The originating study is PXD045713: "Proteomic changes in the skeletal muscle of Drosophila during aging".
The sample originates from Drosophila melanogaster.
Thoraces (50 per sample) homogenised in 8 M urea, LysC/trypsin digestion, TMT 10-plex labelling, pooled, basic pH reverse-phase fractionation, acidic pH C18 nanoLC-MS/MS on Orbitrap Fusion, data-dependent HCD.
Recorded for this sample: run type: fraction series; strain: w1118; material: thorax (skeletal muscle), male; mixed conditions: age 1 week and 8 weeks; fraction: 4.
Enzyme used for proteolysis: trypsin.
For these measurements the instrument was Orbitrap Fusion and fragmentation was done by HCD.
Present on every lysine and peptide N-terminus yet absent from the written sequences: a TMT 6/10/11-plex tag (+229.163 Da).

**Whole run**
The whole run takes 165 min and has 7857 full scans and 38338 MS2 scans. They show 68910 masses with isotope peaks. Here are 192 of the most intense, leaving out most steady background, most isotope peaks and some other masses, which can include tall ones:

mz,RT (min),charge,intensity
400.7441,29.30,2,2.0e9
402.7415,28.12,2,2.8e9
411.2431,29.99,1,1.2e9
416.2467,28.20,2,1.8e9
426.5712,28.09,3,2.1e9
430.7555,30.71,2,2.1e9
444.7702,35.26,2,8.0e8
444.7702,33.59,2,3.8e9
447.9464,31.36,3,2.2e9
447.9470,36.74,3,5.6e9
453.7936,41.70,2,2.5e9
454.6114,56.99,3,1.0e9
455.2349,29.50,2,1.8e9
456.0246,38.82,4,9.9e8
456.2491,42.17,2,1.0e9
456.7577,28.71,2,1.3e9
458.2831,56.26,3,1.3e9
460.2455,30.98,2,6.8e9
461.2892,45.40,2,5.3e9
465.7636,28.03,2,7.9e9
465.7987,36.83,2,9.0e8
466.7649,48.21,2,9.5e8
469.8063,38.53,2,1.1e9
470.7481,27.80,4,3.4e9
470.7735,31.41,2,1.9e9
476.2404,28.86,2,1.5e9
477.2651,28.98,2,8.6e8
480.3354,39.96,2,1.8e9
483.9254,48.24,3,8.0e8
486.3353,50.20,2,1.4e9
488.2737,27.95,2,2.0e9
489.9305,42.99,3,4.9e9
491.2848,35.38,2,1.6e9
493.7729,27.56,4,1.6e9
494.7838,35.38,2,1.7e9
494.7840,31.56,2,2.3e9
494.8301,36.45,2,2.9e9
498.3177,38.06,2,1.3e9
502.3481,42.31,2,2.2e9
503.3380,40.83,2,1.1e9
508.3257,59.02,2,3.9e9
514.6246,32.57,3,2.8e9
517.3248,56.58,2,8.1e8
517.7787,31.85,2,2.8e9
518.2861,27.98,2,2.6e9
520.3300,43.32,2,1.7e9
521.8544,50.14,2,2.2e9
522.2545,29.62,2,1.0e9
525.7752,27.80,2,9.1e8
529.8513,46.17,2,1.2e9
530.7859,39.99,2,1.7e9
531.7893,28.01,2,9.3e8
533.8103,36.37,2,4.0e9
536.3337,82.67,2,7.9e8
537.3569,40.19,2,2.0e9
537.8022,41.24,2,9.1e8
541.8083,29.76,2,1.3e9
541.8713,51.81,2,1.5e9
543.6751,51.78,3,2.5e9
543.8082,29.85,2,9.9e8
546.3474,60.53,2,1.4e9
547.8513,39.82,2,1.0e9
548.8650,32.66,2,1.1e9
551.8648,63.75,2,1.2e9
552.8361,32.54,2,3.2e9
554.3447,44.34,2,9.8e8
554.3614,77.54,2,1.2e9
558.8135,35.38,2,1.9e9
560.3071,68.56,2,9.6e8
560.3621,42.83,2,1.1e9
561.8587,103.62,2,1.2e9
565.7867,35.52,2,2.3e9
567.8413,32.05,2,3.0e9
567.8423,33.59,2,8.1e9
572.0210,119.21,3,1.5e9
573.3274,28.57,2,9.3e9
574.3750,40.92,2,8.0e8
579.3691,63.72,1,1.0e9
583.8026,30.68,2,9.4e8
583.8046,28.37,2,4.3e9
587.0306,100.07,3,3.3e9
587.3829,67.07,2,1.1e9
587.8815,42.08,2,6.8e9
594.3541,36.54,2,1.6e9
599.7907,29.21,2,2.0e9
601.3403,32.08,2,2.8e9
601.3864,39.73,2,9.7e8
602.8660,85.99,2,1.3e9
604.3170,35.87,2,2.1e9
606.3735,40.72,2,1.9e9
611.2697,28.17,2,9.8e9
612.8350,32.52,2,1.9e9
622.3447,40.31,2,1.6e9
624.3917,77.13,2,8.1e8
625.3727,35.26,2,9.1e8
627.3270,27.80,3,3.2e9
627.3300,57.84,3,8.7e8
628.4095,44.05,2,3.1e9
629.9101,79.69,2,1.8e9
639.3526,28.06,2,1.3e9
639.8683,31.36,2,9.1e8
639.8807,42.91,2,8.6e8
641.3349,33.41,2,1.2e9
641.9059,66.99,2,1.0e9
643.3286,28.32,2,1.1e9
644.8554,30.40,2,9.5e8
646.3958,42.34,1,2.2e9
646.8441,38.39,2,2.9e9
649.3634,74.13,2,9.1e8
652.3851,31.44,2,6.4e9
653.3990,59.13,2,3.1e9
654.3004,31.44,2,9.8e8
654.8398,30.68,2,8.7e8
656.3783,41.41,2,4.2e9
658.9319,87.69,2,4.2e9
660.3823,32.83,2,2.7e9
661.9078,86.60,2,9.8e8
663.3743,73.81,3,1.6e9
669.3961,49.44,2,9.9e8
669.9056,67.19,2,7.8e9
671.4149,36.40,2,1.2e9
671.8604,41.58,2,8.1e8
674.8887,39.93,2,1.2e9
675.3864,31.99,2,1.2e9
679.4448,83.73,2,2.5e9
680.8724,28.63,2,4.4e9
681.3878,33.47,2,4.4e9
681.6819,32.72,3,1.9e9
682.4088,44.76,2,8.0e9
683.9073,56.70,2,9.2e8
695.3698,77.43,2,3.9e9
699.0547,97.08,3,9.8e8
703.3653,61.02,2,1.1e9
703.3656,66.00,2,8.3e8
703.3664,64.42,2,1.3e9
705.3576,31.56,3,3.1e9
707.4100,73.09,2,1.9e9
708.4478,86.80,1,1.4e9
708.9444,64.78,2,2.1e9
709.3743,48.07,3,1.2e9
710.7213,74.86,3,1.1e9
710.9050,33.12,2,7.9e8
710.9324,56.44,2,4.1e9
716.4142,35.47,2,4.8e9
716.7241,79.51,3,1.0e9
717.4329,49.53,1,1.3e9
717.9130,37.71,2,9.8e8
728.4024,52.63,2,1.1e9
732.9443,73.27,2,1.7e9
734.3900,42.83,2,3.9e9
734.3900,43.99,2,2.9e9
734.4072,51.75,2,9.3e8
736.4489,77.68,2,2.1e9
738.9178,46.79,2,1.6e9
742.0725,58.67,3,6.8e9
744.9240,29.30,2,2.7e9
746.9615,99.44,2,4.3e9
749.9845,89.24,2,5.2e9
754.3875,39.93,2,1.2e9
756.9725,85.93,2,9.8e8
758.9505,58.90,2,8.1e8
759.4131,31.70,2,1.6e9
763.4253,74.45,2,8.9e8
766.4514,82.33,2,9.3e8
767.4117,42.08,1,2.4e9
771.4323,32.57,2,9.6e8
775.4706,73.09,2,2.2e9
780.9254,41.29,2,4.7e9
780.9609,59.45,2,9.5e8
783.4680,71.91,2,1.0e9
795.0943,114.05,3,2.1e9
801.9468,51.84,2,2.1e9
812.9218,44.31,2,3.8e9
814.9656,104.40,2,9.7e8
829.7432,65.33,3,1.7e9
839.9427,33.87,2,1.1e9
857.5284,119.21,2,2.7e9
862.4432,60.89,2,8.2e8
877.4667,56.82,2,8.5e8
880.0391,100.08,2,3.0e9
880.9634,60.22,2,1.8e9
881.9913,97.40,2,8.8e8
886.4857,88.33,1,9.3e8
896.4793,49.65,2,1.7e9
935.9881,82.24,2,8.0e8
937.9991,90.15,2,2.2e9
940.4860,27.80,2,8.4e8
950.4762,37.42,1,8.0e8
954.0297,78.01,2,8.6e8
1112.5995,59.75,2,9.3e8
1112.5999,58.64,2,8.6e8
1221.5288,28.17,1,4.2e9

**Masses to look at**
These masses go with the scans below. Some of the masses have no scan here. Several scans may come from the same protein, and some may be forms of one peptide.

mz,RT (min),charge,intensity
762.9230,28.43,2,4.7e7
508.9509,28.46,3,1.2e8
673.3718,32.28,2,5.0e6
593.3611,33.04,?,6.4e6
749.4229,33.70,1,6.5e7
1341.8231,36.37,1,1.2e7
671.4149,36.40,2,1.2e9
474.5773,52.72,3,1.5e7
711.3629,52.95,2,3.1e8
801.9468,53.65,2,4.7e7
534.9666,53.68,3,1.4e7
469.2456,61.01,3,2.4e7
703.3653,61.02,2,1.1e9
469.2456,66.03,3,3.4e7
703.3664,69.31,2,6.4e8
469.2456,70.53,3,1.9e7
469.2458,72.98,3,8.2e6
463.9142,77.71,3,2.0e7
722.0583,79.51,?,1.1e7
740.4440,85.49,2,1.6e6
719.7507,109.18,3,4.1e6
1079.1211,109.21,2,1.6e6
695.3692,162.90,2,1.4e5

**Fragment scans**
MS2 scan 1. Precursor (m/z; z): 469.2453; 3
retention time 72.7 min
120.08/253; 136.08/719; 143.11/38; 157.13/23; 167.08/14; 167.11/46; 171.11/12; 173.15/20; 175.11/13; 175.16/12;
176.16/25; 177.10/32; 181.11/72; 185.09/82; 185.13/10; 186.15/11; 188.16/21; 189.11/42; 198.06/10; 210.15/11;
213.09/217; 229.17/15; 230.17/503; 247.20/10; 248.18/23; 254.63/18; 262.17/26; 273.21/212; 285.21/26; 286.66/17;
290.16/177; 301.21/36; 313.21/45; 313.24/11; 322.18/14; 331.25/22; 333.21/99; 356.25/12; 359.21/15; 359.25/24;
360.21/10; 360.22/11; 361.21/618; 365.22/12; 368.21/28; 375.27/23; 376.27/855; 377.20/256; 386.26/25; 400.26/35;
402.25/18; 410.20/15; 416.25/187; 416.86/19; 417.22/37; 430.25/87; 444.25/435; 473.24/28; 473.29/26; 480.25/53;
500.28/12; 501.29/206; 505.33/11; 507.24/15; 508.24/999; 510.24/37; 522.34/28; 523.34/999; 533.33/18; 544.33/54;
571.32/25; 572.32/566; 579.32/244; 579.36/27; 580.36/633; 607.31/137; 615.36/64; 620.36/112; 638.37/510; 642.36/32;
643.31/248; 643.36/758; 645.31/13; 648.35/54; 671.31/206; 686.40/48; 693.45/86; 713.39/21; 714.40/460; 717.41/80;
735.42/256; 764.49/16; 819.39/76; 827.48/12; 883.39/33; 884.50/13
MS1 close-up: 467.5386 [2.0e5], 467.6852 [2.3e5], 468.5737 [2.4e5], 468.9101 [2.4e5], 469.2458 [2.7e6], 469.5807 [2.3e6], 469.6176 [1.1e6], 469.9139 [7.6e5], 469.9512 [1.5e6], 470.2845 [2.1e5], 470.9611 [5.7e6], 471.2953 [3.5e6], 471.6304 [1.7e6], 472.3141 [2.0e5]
Interpretation: MM(+15.99)YPDFK
Confidence: 0.65
Close rivals: M(+15.99)MYPDFK - 0.35
From: Myosin heavy chain, muscle (Mhc, P05661)
Peak labels under the best match:
mz,ion
120.08,immonium F
136.08,immonium Y
185.09,internal-PD-28
213.09,internal-PD
230.17,intact tag
262.17,y2^2
333.21,a1
359.21,y4-18^2
359.25,y1-17
361.21,b1
368.21,y4^2
376.27,y1
444.25,b2-64
480.25,a2
505.33,y2-18
508.24,b2
523.34,y2
607.31,b3-64
620.36,y3-18
638.37,y3
643.31,a3
671.31,b3
717.41,y4-18
735.42,y4
819.39,b5-64
883.39,b5

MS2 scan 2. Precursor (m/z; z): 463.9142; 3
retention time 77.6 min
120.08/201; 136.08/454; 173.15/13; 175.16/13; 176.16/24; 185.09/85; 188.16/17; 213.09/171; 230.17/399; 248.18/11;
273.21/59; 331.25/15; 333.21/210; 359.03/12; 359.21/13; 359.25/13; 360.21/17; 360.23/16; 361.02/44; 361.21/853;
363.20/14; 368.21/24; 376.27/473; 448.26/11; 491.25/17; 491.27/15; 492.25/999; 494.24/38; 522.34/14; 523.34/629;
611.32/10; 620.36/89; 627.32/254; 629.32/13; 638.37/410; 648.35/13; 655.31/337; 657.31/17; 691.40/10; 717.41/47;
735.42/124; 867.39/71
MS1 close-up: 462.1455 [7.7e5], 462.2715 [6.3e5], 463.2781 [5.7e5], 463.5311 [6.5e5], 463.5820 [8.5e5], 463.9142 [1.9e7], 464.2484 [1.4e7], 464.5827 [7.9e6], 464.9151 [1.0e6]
Interpretation: MMYPDFK
Confidence: 0.99
From: Myosin heavy chain, muscle (Mhc, P05661)
Peak labels:
mz,ion
120.08,immonium F
136.08,immonium Y
185.09,internal-PD-28
213.09,internal-PD
230.17,intact tag
333.21,a1
359.21,y4-18^2
359.25,y1-17
361.21,b1
368.21,y4^2
376.27,y1
492.25,b2
523.34,y2
620.36,y3-18
627.32,a3
638.37,y3
655.31,b3
717.41,y4-18
735.42,y4
867.39,b5

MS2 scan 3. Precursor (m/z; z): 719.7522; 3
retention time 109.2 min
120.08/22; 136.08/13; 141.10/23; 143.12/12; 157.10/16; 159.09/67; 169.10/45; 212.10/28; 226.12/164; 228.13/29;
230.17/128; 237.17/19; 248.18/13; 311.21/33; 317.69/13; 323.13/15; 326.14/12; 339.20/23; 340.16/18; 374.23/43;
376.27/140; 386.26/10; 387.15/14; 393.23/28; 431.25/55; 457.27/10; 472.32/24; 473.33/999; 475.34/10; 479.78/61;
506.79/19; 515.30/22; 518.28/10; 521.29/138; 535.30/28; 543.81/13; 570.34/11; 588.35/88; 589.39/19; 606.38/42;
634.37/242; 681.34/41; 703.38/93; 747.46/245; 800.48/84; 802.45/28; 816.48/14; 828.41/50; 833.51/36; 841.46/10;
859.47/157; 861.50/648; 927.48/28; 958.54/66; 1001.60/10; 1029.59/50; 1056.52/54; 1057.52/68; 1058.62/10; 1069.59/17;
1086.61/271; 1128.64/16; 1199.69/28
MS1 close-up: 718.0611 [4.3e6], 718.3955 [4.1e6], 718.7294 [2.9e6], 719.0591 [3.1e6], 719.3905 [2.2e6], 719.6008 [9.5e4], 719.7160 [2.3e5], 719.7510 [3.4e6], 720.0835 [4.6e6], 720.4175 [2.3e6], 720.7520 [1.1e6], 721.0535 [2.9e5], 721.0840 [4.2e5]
Interpretation: YQILNPAGIVGVDDPK
Confidence: 0.90
From: a variant or close relative of Myosin heavy chain, muscle (Mhc, P05661)
Peak labels:
mz,ion
136.08,immonium Y
141.10,internal-PA-28
157.10,internal-VG
169.10,internal-PA
212.10,internal-NP
226.12,internal-PAG
228.13,internal-LN
230.17,intact tag
237.17,y2^2
339.20,internal-PAGI
340.16,internal-NPAG
376.27,y1
387.15,internal-GVDD
393.23,b1
473.33,y2
521.29,b2
570.34,y3-18
588.35,y3
606.38,a3
634.37,b3
703.38,y4
747.46,b4
802.45,y5
833.51,a5
841.46,y6-18
859.47,y6
861.50,b5
1001.60,a7
1029.59,b7
1058.62,a8
1069.59,b8-17
1086.61,b8
1128.64,y9
1199.69,b9

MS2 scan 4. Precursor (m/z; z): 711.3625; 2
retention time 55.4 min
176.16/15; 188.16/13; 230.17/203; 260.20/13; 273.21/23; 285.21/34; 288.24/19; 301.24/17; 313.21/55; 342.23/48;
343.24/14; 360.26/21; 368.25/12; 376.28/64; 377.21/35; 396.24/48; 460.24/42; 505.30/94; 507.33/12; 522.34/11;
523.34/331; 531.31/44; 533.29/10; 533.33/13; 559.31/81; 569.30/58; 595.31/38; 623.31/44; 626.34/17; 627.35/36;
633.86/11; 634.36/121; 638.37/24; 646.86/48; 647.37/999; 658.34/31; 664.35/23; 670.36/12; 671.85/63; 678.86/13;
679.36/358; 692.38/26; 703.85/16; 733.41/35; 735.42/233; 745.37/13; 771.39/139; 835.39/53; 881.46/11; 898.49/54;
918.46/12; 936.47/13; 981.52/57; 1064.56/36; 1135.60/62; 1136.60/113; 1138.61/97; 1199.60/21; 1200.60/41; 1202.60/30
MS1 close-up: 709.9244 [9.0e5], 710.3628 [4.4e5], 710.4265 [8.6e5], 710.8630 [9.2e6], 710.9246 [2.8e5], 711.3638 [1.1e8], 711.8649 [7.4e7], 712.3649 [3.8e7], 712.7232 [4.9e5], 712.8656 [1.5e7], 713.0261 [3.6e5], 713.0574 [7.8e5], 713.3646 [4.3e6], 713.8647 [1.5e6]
Against scan 2, this peptide measures about 31.99 Da heavier. Shared peaks include that scan's y1, y2, y3 and y4.
Interpretation: M(+15.99)M(+15.99)YPDFK
Confidence: 0.99
From: Myosin heavy chain, muscle (Mhc, P05661)
Peak labels:
mz,ion
230.17,intact tag
376.28,y1
377.21,b1
460.24,b2-64
523.34,y2
623.31,b3-64
638.37,y3
679.36,p-64^2
735.42,y4
835.39,b5-64
881.46,y5-17
898.49,y5
981.52,y6-64

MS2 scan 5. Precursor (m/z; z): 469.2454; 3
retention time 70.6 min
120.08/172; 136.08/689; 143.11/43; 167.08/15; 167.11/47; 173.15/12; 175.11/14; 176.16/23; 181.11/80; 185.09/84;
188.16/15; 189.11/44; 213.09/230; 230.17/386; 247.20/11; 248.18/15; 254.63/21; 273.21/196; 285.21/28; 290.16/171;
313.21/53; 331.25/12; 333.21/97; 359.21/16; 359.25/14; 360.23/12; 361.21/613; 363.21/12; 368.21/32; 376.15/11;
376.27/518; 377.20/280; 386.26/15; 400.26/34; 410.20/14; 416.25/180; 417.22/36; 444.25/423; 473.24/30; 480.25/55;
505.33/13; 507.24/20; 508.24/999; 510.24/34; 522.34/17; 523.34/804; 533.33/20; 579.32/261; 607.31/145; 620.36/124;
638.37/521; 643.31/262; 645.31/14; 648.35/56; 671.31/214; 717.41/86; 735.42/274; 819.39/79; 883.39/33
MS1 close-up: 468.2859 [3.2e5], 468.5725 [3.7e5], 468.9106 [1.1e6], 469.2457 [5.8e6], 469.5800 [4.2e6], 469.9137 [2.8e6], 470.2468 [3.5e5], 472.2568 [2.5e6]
Compared with scan 4, the neutral mass is about 16.00 Da lighter. Recurring here: that scan's y1, y2, y3 and y4. Moved by the same mass: that scan's b1 to 361.21.
Interpretation: MM(+15.99)YPDFK
Confidence: 0.65
Close rivals: M(+15.99)MYPDFK - 0.35
From: Myosin heavy chain, muscle (Mhc, P05661)
Peak labels under the best match:
mz,ion
120.08,immonium F
136.08,immonium Y
185.09,internal-PD-28
213.09,internal-PD
230.17,intact tag
333.21,a1
359.21,y4-18^2
359.25,y1-17
361.21,b1
368.21,y4^2
376.15,internal-YPD
376.27,y1
444.25,b2-64
480.25,a2
505.33,y2-18
508.24,b2
523.34,y2
607.31,b3-64
620.36,y3-18
638.37,y3
643.31,a3
671.31,b3
717.41,y4-18
735.42,y4
819.39,b5-64
883.39,b5

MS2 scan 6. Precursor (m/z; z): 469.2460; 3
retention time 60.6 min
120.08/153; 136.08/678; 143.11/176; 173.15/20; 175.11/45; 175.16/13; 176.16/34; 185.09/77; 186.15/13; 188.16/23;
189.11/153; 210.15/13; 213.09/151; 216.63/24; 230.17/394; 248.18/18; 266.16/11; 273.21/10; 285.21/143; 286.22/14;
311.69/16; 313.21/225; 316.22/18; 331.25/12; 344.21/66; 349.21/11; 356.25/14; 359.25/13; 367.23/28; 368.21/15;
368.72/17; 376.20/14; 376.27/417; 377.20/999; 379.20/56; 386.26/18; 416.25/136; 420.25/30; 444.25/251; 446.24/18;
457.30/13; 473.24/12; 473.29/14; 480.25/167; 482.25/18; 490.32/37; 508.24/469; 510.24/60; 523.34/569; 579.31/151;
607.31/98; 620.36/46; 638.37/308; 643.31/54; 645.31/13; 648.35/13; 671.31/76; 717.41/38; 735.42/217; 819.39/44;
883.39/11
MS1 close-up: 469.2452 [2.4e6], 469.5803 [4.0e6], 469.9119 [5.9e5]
Compared with scan 4, this peptide measures about 15.99 Da lighter. The peaks in common include that scan's b1, y1, y2, y3 and y4.
Interpretation: M(+15.99)MYPDFK
Confidence: 0.99
From: Myosin heavy chain, muscle (Mhc, P05661)
Peak labels:
mz,ion
120.08,immonium F
136.08,immonium Y
185.09,internal-PD-28
213.09,internal-PD
230.17,intact tag
349.21,a1
359.25,y1-17
368.21,y4^2
376.27,y1
377.20,b1
444.25,b2-64
480.25,a2
508.24,b2
523.34,y2
607.31,b3-64
620.36,y3-18
638.37,y3
643.31,a3
671.31,b3
717.41,y4-18
735.42,y4
819.39,b5-64
883.39,b5

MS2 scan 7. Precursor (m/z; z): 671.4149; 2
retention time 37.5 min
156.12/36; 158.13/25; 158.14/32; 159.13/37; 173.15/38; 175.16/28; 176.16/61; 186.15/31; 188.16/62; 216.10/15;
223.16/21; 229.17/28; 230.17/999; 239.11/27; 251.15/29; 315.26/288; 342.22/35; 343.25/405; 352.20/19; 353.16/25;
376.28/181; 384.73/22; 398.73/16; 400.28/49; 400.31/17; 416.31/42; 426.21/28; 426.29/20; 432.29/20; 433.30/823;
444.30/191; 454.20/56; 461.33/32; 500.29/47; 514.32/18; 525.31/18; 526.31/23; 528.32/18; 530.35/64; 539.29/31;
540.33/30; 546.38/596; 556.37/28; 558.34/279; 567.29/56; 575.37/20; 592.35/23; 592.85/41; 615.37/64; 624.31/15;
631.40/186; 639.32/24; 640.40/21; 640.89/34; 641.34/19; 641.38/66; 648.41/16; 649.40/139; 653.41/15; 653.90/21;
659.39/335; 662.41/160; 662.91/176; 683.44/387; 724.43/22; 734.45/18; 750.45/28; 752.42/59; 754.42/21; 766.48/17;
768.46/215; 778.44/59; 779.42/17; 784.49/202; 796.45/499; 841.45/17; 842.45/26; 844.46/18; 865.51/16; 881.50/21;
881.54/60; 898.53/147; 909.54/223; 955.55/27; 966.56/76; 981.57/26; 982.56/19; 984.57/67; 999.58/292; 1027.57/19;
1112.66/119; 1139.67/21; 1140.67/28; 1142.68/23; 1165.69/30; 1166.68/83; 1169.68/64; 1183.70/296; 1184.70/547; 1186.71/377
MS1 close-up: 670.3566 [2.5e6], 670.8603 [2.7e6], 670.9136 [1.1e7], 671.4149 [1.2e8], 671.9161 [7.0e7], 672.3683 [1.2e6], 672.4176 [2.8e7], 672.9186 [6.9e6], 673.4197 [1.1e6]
Interpretation: LTNTHLGK
Confidence: 0.99
From: Myosin heavy chain, muscle (Mhc, P05661)
Peak labels:
mz,ion
216.10,internal-TN
223.16,internal-HL-28
230.17,intact tag
239.11,internal-TH
251.15,internal-HL
315.26,a1
342.22,y4^2
343.25,b1
352.20,internal-THL
353.16,internal-NTH
376.28,y1
398.73,b5^2
416.31,a2
426.29,b2-18
433.30,y2
444.30,b2
454.20,internal-TNTH
500.29,y7^2
530.35,a3
540.33,b3-18
546.38,y3
558.34,b3
631.40,a4
641.38,b4-18
659.39,b4
662.41,p-18^2
662.91,p-17^2
683.44,y4
766.48,y5-18
768.46,a5
778.44,b5-18
779.42,b5-17
784.49,y5
796.45,b5
881.50,y6-17
881.54,a6
898.53,y6
909.54,b6
966.56,b7
981.57,y7-18
982.56,y7-17
999.58,y7

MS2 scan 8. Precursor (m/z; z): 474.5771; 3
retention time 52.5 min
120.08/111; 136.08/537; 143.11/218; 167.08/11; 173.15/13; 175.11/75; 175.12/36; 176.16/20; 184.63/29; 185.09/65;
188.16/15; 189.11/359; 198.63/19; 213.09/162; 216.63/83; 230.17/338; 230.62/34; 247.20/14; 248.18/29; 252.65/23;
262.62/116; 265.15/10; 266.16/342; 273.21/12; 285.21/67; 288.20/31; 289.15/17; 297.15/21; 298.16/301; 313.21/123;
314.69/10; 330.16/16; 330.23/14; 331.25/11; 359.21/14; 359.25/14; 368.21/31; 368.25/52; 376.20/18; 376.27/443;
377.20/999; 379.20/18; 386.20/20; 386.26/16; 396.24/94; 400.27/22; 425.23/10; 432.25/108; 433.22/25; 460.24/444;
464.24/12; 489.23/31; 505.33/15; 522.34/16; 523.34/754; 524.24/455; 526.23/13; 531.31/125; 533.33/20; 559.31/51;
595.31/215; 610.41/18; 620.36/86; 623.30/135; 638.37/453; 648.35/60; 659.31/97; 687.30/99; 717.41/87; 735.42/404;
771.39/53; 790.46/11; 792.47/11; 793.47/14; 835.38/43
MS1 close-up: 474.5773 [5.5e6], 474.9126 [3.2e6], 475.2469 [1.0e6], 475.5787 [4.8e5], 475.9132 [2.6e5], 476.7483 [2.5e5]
The same neutral mass as scan 4, in a different charge state, but 3 min earlier. Shared peaks include that scan's b1, y1, y2, y3 and y4.
Interpretation: M(+15.99)M(+15.99)YPDFK
Confidence: 0.99
From: Myosin heavy chain, muscle (Mhc, P05661)
Peak labels:
mz,ion
120.08,immonium F
136.08,immonium Y
185.09,internal-PD-28
213.09,internal-PD
230.17,intact tag
359.21,y4-18^2
359.25,y1-17
368.21,y4^2
376.27,y1
377.20,b1
460.24,b2-64
505.33,y2-18
523.34,y2
524.24,b2
620.36,y3-18
623.30,b3-64
638.37,y3
659.31,a3
687.30,b3
717.41,y4-18
735.42,y4
835.38,b5-64

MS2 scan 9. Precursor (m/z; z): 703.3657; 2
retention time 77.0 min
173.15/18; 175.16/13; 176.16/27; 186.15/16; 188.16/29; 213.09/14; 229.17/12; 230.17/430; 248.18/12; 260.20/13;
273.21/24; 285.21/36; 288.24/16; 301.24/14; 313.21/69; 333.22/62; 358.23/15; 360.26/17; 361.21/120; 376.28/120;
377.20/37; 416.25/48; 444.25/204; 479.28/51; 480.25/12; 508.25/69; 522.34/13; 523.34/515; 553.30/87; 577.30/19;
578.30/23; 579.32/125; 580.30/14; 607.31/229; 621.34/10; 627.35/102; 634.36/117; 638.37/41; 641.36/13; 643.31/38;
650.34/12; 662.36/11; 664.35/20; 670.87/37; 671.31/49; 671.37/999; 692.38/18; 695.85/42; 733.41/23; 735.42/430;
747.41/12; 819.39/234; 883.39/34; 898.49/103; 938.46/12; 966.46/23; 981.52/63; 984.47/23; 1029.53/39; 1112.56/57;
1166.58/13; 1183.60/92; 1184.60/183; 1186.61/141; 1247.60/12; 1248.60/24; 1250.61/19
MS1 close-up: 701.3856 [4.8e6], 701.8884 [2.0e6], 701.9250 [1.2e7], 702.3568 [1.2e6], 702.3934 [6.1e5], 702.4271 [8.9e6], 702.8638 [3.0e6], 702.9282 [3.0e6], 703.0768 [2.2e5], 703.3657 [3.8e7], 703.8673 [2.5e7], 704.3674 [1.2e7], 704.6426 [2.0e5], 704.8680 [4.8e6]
The same neutral mass as scan 6, at another charge, but 16 min later. Shared peaks include scan 6's b1, b2, b3, b5, y1, y2, y3 and y4.
Interpretation: M(+15.99)MYPDFK
Confidence: 0.80
Close rivals: MM(+15.99)YPDFK - 0.20
From: Myosin heavy chain, muscle (Mhc, P05661)
Peak labels under the best match:
mz,ion
230.17,intact tag
376.28,y1
377.20,b1
444.25,b2-64
480.25,a2
508.25,b2
523.34,y2
607.31,b3-64
621.34,y3-17
638.37,y3
643.31,a3
671.31,b3
671.37,p-64^2
735.42,y4
819.39,b5-64
883.39,b5
898.49,y5
966.46,b6-64
1029.53,y6

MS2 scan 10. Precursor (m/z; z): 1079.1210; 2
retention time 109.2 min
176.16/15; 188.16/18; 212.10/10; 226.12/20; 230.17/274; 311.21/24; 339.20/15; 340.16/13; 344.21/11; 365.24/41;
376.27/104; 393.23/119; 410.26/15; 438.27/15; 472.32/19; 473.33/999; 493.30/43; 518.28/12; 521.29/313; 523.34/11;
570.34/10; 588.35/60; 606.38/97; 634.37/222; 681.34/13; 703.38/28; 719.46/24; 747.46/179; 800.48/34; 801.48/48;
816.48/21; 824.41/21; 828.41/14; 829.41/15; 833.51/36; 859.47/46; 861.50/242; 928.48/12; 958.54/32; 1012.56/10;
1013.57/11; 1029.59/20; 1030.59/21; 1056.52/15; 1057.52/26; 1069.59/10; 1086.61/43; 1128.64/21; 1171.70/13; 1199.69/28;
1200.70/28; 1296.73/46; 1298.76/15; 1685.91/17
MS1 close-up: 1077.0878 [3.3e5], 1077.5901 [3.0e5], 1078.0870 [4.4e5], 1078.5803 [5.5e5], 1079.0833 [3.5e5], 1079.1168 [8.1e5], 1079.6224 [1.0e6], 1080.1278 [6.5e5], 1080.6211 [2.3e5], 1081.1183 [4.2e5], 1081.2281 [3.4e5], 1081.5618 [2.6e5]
Same neutral mass as scan 3, at another charge and at about the same time. Recurring here: scan 3's b8, b9, y1, y2, y3, y4, y6 and y9.
Interpretation: YQILNPAGIVGVDDPK
Confidence: 0.99
From: a variant or close relative of Myosin heavy chain, muscle (Mhc, P05661)
Peak labels:
mz,ion
212.10,internal-NP
226.12,internal-PAG
230.17,intact tag
339.20,internal-PAGI
340.16,internal-NPAG
365.24,a1
376.27,y1
393.23,b1
438.27,internal-ILNP
473.33,y2
493.30,a2
521.29,b2
570.34,y3-18
588.35,y3
606.38,a3
634.37,b3
703.38,y4
719.46,a4
747.46,b4
833.51,a5
859.47,y6
861.50,b5
1012.56,b7-17
1013.57,b7-17 isotope
1029.59,b7
1030.59,b7 isotope
1069.59,b8-17
1086.61,b8
1128.64,y9
1171.70,a9
1199.69,b9
1200.70,b9 isotope
1296.73,y11
1298.76,b10
Apparently also in the isolation window: NSSYFVEWIPNNVK, charge 2, m/z 1078.08; its peaks: b3 518.28, b4 681.34, y5 800.48, b5 828.41, b7 1056.52

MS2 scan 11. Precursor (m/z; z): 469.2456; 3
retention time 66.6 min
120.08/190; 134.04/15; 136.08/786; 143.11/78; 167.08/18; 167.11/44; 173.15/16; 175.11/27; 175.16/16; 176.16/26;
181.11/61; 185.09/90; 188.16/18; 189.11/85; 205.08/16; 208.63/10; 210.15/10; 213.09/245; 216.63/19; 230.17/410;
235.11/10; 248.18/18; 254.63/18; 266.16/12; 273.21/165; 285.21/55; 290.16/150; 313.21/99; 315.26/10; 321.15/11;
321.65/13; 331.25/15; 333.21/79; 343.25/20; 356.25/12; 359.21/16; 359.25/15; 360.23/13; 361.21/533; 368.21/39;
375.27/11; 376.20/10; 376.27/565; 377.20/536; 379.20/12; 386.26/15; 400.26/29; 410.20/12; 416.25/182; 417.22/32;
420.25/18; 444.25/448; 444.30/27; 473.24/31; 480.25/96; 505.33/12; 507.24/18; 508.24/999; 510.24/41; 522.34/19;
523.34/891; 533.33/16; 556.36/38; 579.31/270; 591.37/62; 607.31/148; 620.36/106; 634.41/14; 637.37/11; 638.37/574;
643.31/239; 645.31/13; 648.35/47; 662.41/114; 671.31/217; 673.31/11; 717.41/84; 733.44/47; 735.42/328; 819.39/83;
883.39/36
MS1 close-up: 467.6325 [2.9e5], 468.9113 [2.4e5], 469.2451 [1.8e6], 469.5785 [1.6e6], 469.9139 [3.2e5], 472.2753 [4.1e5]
The same precursor as scan 6, but 6 min later. Recurring here: that scan's b2, b3, b5, y1, y2, y3, y4 and y4^2.
Interpretation: M(+15.99)MYPDFK
Confidence: 0.55
Close rivals: MM(+15.99)YPDFK - 0.45
From: Myosin heavy chain, muscle (Mhc, P05661)
Peak labels under the best match:
mz,ion
120.08,immonium F
136.08,immonium Y
185.09,internal-PD-28
213.09,internal-PD
230.17,intact tag
359.21,y4-18^2
359.25,y1-17
368.21,y4^2
376.27,y1
377.20,b1
444.25,b2-64
480.25,a2
505.33,y2-18
508.24,b2
523.34,y2
607.31,b3-64
620.36,y3-18
638.37,y3
643.31,a3
671.31,b3
717.41,y4-18
735.42,y4
819.39,b5-64
883.39,b5

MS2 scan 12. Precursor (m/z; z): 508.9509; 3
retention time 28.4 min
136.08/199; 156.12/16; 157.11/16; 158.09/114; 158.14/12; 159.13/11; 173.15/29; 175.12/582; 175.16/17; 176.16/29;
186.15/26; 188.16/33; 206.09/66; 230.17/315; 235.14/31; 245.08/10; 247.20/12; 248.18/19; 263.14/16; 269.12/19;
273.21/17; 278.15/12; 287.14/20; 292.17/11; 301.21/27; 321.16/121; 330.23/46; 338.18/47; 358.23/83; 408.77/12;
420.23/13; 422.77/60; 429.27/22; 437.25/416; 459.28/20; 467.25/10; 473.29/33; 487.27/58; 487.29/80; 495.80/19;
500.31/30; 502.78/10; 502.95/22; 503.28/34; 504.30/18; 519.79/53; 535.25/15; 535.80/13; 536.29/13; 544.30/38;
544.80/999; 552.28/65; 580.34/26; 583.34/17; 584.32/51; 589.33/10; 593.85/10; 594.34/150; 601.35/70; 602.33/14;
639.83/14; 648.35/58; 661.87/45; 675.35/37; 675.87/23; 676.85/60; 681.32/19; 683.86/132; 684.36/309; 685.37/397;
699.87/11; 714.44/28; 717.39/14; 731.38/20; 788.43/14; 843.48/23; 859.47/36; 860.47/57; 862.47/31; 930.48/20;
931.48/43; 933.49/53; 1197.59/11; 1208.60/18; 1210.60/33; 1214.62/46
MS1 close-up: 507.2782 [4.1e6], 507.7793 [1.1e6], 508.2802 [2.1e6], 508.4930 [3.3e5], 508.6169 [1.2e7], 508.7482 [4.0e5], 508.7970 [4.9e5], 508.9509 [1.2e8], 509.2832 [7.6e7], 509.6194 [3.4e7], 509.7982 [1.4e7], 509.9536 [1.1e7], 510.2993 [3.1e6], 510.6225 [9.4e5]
Interpretation: QEKEDVYR
Confidence: 0.99
From: Myosin heavy chain, muscle (Mhc, P05661)
Peak labels:
mz,ion
136.08,immonium Y
157.11,y1-18
158.09,y1-17
175.12,y1
230.17,intact tag
235.14,internal-VY-28
245.08,internal-ED
263.14,internal-VY
321.16,y2-17
330.23,a1
338.18,y2
358.23,b1
420.23,y3-17
422.77,b3^2
437.25,y3
459.28,a2
487.27,b2
487.29,b4^2
502.95,p-18^3
503.28,p-17^3
519.79,y6^2
535.25,y4-17
535.80,b5-18^2
536.29,b5-17^2
544.80,b5^2
552.28,y4
584.32,y7^2
594.34,b6^2
602.33,internal-KED
675.87,b7^2
681.32,y5
731.38,internal-EKED

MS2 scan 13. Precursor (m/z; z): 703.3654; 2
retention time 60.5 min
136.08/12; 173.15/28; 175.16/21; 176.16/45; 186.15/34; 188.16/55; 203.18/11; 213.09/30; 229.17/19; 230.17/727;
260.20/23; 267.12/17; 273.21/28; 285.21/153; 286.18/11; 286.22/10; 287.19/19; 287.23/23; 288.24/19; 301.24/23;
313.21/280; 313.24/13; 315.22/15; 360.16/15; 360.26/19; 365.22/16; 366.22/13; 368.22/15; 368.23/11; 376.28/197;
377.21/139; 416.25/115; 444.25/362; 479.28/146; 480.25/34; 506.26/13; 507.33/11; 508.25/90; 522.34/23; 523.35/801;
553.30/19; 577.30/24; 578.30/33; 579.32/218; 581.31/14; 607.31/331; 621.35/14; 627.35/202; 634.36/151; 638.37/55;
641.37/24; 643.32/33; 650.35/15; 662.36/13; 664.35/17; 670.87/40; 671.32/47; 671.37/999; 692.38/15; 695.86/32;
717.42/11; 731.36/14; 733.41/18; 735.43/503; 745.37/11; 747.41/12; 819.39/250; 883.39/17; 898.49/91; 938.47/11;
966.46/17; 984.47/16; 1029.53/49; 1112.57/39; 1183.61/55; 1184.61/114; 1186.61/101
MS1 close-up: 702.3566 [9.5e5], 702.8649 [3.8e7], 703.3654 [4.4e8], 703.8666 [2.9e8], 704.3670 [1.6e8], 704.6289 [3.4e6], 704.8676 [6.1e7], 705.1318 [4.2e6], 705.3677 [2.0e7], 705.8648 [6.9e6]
Same neutral mass as scan 6, at another charge and at about the same time. Shared peaks include that scan's b2, b3, b5, y1, y2, y3, y4 and y4^2.
Interpretation: M(+15.99)MYPDFK
Confidence: 0.99
From: Myosin heavy chain, muscle (Mhc, P05661)
Peak labels:
mz,ion
136.08,immonium Y
230.17,intact tag
360.16,internal-PDF
368.22,y4^2
376.28,y1
377.21,b1
444.25,b2-64
480.25,a2
506.26,y6-18^2
508.25,b2
523.35,y2
607.31,b3-64
621.35,y3-17
638.37,y3
643.32,a3
671.32,b3
671.37,p-64^2
717.42,y4-18
735.43,y4
819.39,b5-64
883.39,b5
898.49,y5
966.46,b6-64
1029.53,y6

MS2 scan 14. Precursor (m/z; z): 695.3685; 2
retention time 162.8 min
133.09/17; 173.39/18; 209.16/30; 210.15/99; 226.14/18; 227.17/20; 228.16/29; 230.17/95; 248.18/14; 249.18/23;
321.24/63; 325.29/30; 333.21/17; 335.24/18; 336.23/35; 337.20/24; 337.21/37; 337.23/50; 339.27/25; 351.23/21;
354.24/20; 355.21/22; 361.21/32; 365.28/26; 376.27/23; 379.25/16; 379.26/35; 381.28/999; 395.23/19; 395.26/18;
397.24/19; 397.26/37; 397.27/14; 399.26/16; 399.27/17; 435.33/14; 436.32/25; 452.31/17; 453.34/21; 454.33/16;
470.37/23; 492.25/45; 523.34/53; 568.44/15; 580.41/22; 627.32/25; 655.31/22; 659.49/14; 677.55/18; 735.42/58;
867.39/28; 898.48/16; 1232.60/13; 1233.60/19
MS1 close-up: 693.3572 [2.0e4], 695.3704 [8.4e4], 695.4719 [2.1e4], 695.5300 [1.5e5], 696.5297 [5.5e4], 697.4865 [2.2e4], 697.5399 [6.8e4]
Same neutral mass as scan 2, at another charge, but 85 min later. Recurring here: that scan's b1, b2, b3, b5, y1, y2 and y4.
Interpretation: MMYPDFK
Confidence: 0.90
From: Myosin heavy chain, muscle (Mhc, P05661)
Peak labels:
mz,ion
230.17,intact tag
333.21,a1
361.21,b1
376.27,y1
492.25,b2
523.34,y2
627.32,a3
655.31,b3
735.42,y4
867.39,b5
898.48,y5

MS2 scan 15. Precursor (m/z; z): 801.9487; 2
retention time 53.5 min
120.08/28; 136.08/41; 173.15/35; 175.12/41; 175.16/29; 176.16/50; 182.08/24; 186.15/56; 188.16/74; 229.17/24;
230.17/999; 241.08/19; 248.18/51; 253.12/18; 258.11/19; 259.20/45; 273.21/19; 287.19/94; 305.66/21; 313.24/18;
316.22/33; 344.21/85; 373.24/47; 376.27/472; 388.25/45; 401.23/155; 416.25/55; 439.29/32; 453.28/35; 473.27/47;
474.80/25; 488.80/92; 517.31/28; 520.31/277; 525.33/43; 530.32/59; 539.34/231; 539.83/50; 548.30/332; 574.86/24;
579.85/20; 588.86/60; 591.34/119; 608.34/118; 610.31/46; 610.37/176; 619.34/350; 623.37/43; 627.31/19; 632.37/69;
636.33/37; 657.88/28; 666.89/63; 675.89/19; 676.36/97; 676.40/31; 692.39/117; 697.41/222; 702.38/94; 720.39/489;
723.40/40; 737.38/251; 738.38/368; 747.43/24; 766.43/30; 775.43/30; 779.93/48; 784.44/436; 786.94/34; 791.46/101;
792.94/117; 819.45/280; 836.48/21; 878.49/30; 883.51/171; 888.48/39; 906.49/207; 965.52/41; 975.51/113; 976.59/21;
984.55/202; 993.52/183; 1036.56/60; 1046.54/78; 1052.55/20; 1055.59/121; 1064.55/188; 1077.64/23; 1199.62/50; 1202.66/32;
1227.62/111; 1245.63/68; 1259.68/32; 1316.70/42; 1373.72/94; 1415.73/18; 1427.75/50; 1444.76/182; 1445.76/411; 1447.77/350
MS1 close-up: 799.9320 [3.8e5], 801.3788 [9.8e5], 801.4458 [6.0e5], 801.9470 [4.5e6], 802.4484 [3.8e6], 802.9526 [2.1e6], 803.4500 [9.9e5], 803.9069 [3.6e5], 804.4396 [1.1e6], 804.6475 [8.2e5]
Interpretation: GGGFATVSSAYK
Confidence: 0.99
From: Myosin heavy chain, muscle (Mhc, P05661)
Peak labels:
mz,ion
120.08,immonium F
136.08,immonium Y
230.17,intact tag
259.20,a1
287.19,b1
316.22,a2
344.21,b2
373.24,a3
376.27,y1
401.23,b3
520.31,a4
539.34,y2
548.30,b4
591.34,a5
610.37,y3
619.34,b5
692.39,a6
697.41,y4
702.38,b6-18
720.39,b6
766.43,y5-18
784.44,y5
791.46,a7
792.94,p-18^2
819.45,b7
878.49,a8
883.51,y6
888.48,b8-18
906.49,b8
965.52,a9
975.51,b9-18
984.55,y7
993.52,b9
1036.56,a10
1046.54,b10-18
1055.59,y8
1064.55,b10
1199.62,a11
1202.66,y9
1227.62,b11
1259.68,y10
1316.70,y11

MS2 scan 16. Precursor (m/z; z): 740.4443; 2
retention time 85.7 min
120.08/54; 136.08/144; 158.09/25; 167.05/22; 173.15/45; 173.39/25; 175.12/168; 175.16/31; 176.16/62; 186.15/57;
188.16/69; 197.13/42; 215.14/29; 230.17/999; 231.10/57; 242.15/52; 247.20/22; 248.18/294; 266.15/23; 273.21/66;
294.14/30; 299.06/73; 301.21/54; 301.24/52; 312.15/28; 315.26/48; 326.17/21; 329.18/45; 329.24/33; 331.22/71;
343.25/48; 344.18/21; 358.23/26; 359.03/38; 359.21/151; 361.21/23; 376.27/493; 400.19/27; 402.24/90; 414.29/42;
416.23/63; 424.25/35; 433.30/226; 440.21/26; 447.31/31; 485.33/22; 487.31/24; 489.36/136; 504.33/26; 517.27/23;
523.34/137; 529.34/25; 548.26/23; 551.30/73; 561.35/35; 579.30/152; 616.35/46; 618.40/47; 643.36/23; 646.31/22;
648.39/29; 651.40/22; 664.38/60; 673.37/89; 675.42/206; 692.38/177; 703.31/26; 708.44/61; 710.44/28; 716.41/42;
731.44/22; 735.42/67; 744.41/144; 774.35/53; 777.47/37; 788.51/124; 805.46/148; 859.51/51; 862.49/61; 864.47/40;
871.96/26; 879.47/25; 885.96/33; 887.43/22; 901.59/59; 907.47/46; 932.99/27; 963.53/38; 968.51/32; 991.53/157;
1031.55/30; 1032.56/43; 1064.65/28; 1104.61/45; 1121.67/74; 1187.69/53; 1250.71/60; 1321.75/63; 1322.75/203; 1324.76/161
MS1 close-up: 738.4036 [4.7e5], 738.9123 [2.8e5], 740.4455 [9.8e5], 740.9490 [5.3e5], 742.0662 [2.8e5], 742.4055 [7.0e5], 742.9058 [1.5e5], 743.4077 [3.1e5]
Interpretation: EGYLLGEIK
Confidence: 0.99
From: Myosin heavy chain, muscle (Mhc, P05661)
Peak labels:
mz,ion
136.08,immonium Y
230.17,intact tag
331.22,a1
359.21,b1
376.27,y1
416.23,b2
489.36,y2
551.30,a3
579.30,b3
618.40,y3
664.38,a4
675.42,y4
692.38,b4
731.44,p-18^2
777.47,a5
788.51,y5
805.46,b5
862.49,b6
901.59,y6
963.53,a7
991.53,b7
1064.65,y7
1104.61,b8
1121.67,y8

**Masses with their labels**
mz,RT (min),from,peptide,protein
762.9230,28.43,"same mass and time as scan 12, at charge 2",QEKEDVYR,Mhc
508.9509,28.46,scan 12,QEKEDVYR,Mhc
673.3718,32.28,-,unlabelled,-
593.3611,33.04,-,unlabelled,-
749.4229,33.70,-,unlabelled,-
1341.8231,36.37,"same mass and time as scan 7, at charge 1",LTNTHLGK,Mhc
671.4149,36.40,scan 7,LTNTHLGK,Mhc
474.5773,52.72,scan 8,M(+15.99)M(+15.99)YPDFK,Mhc
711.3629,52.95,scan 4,M(+15.99)M(+15.99)YPDFK,Mhc
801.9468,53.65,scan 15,GGGFATVSSAYK,Mhc
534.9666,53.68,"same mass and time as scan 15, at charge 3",GGGFATVSSAYK,Mhc
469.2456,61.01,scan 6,M(+15.99)MYPDFK,Mhc
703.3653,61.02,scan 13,M(+15.99)MYPDFK,Mhc
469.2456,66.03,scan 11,M(+15.99)MYPDFK (site uncertain),Mhc
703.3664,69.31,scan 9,M(+15.99)MYPDFK (site uncertain),Mhc
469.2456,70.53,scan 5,MM(+15.99)YPDFK (site uncertain),Mhc
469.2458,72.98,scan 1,MM(+15.99)YPDFK (site uncertain),Mhc
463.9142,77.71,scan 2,MMYPDFK,Mhc
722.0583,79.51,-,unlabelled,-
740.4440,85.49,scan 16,EGYLLGEIK,Mhc
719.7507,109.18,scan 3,YQILNPAGIVGVDDPK,a variant or close relative of Mhc
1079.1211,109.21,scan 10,YQILNPAGIVGVDDPK,a variant or close relative of Mhc
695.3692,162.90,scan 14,MMYPDFK,Mhc

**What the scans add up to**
- Scans 1, 2, 3, 4, 5, 6, 7, 8, 9, 10, 11, 12, 13, 14, 15 and 16: 6 peptides of Myosin heavy chain, muscle (Mhc, P05661) or of its close relatives.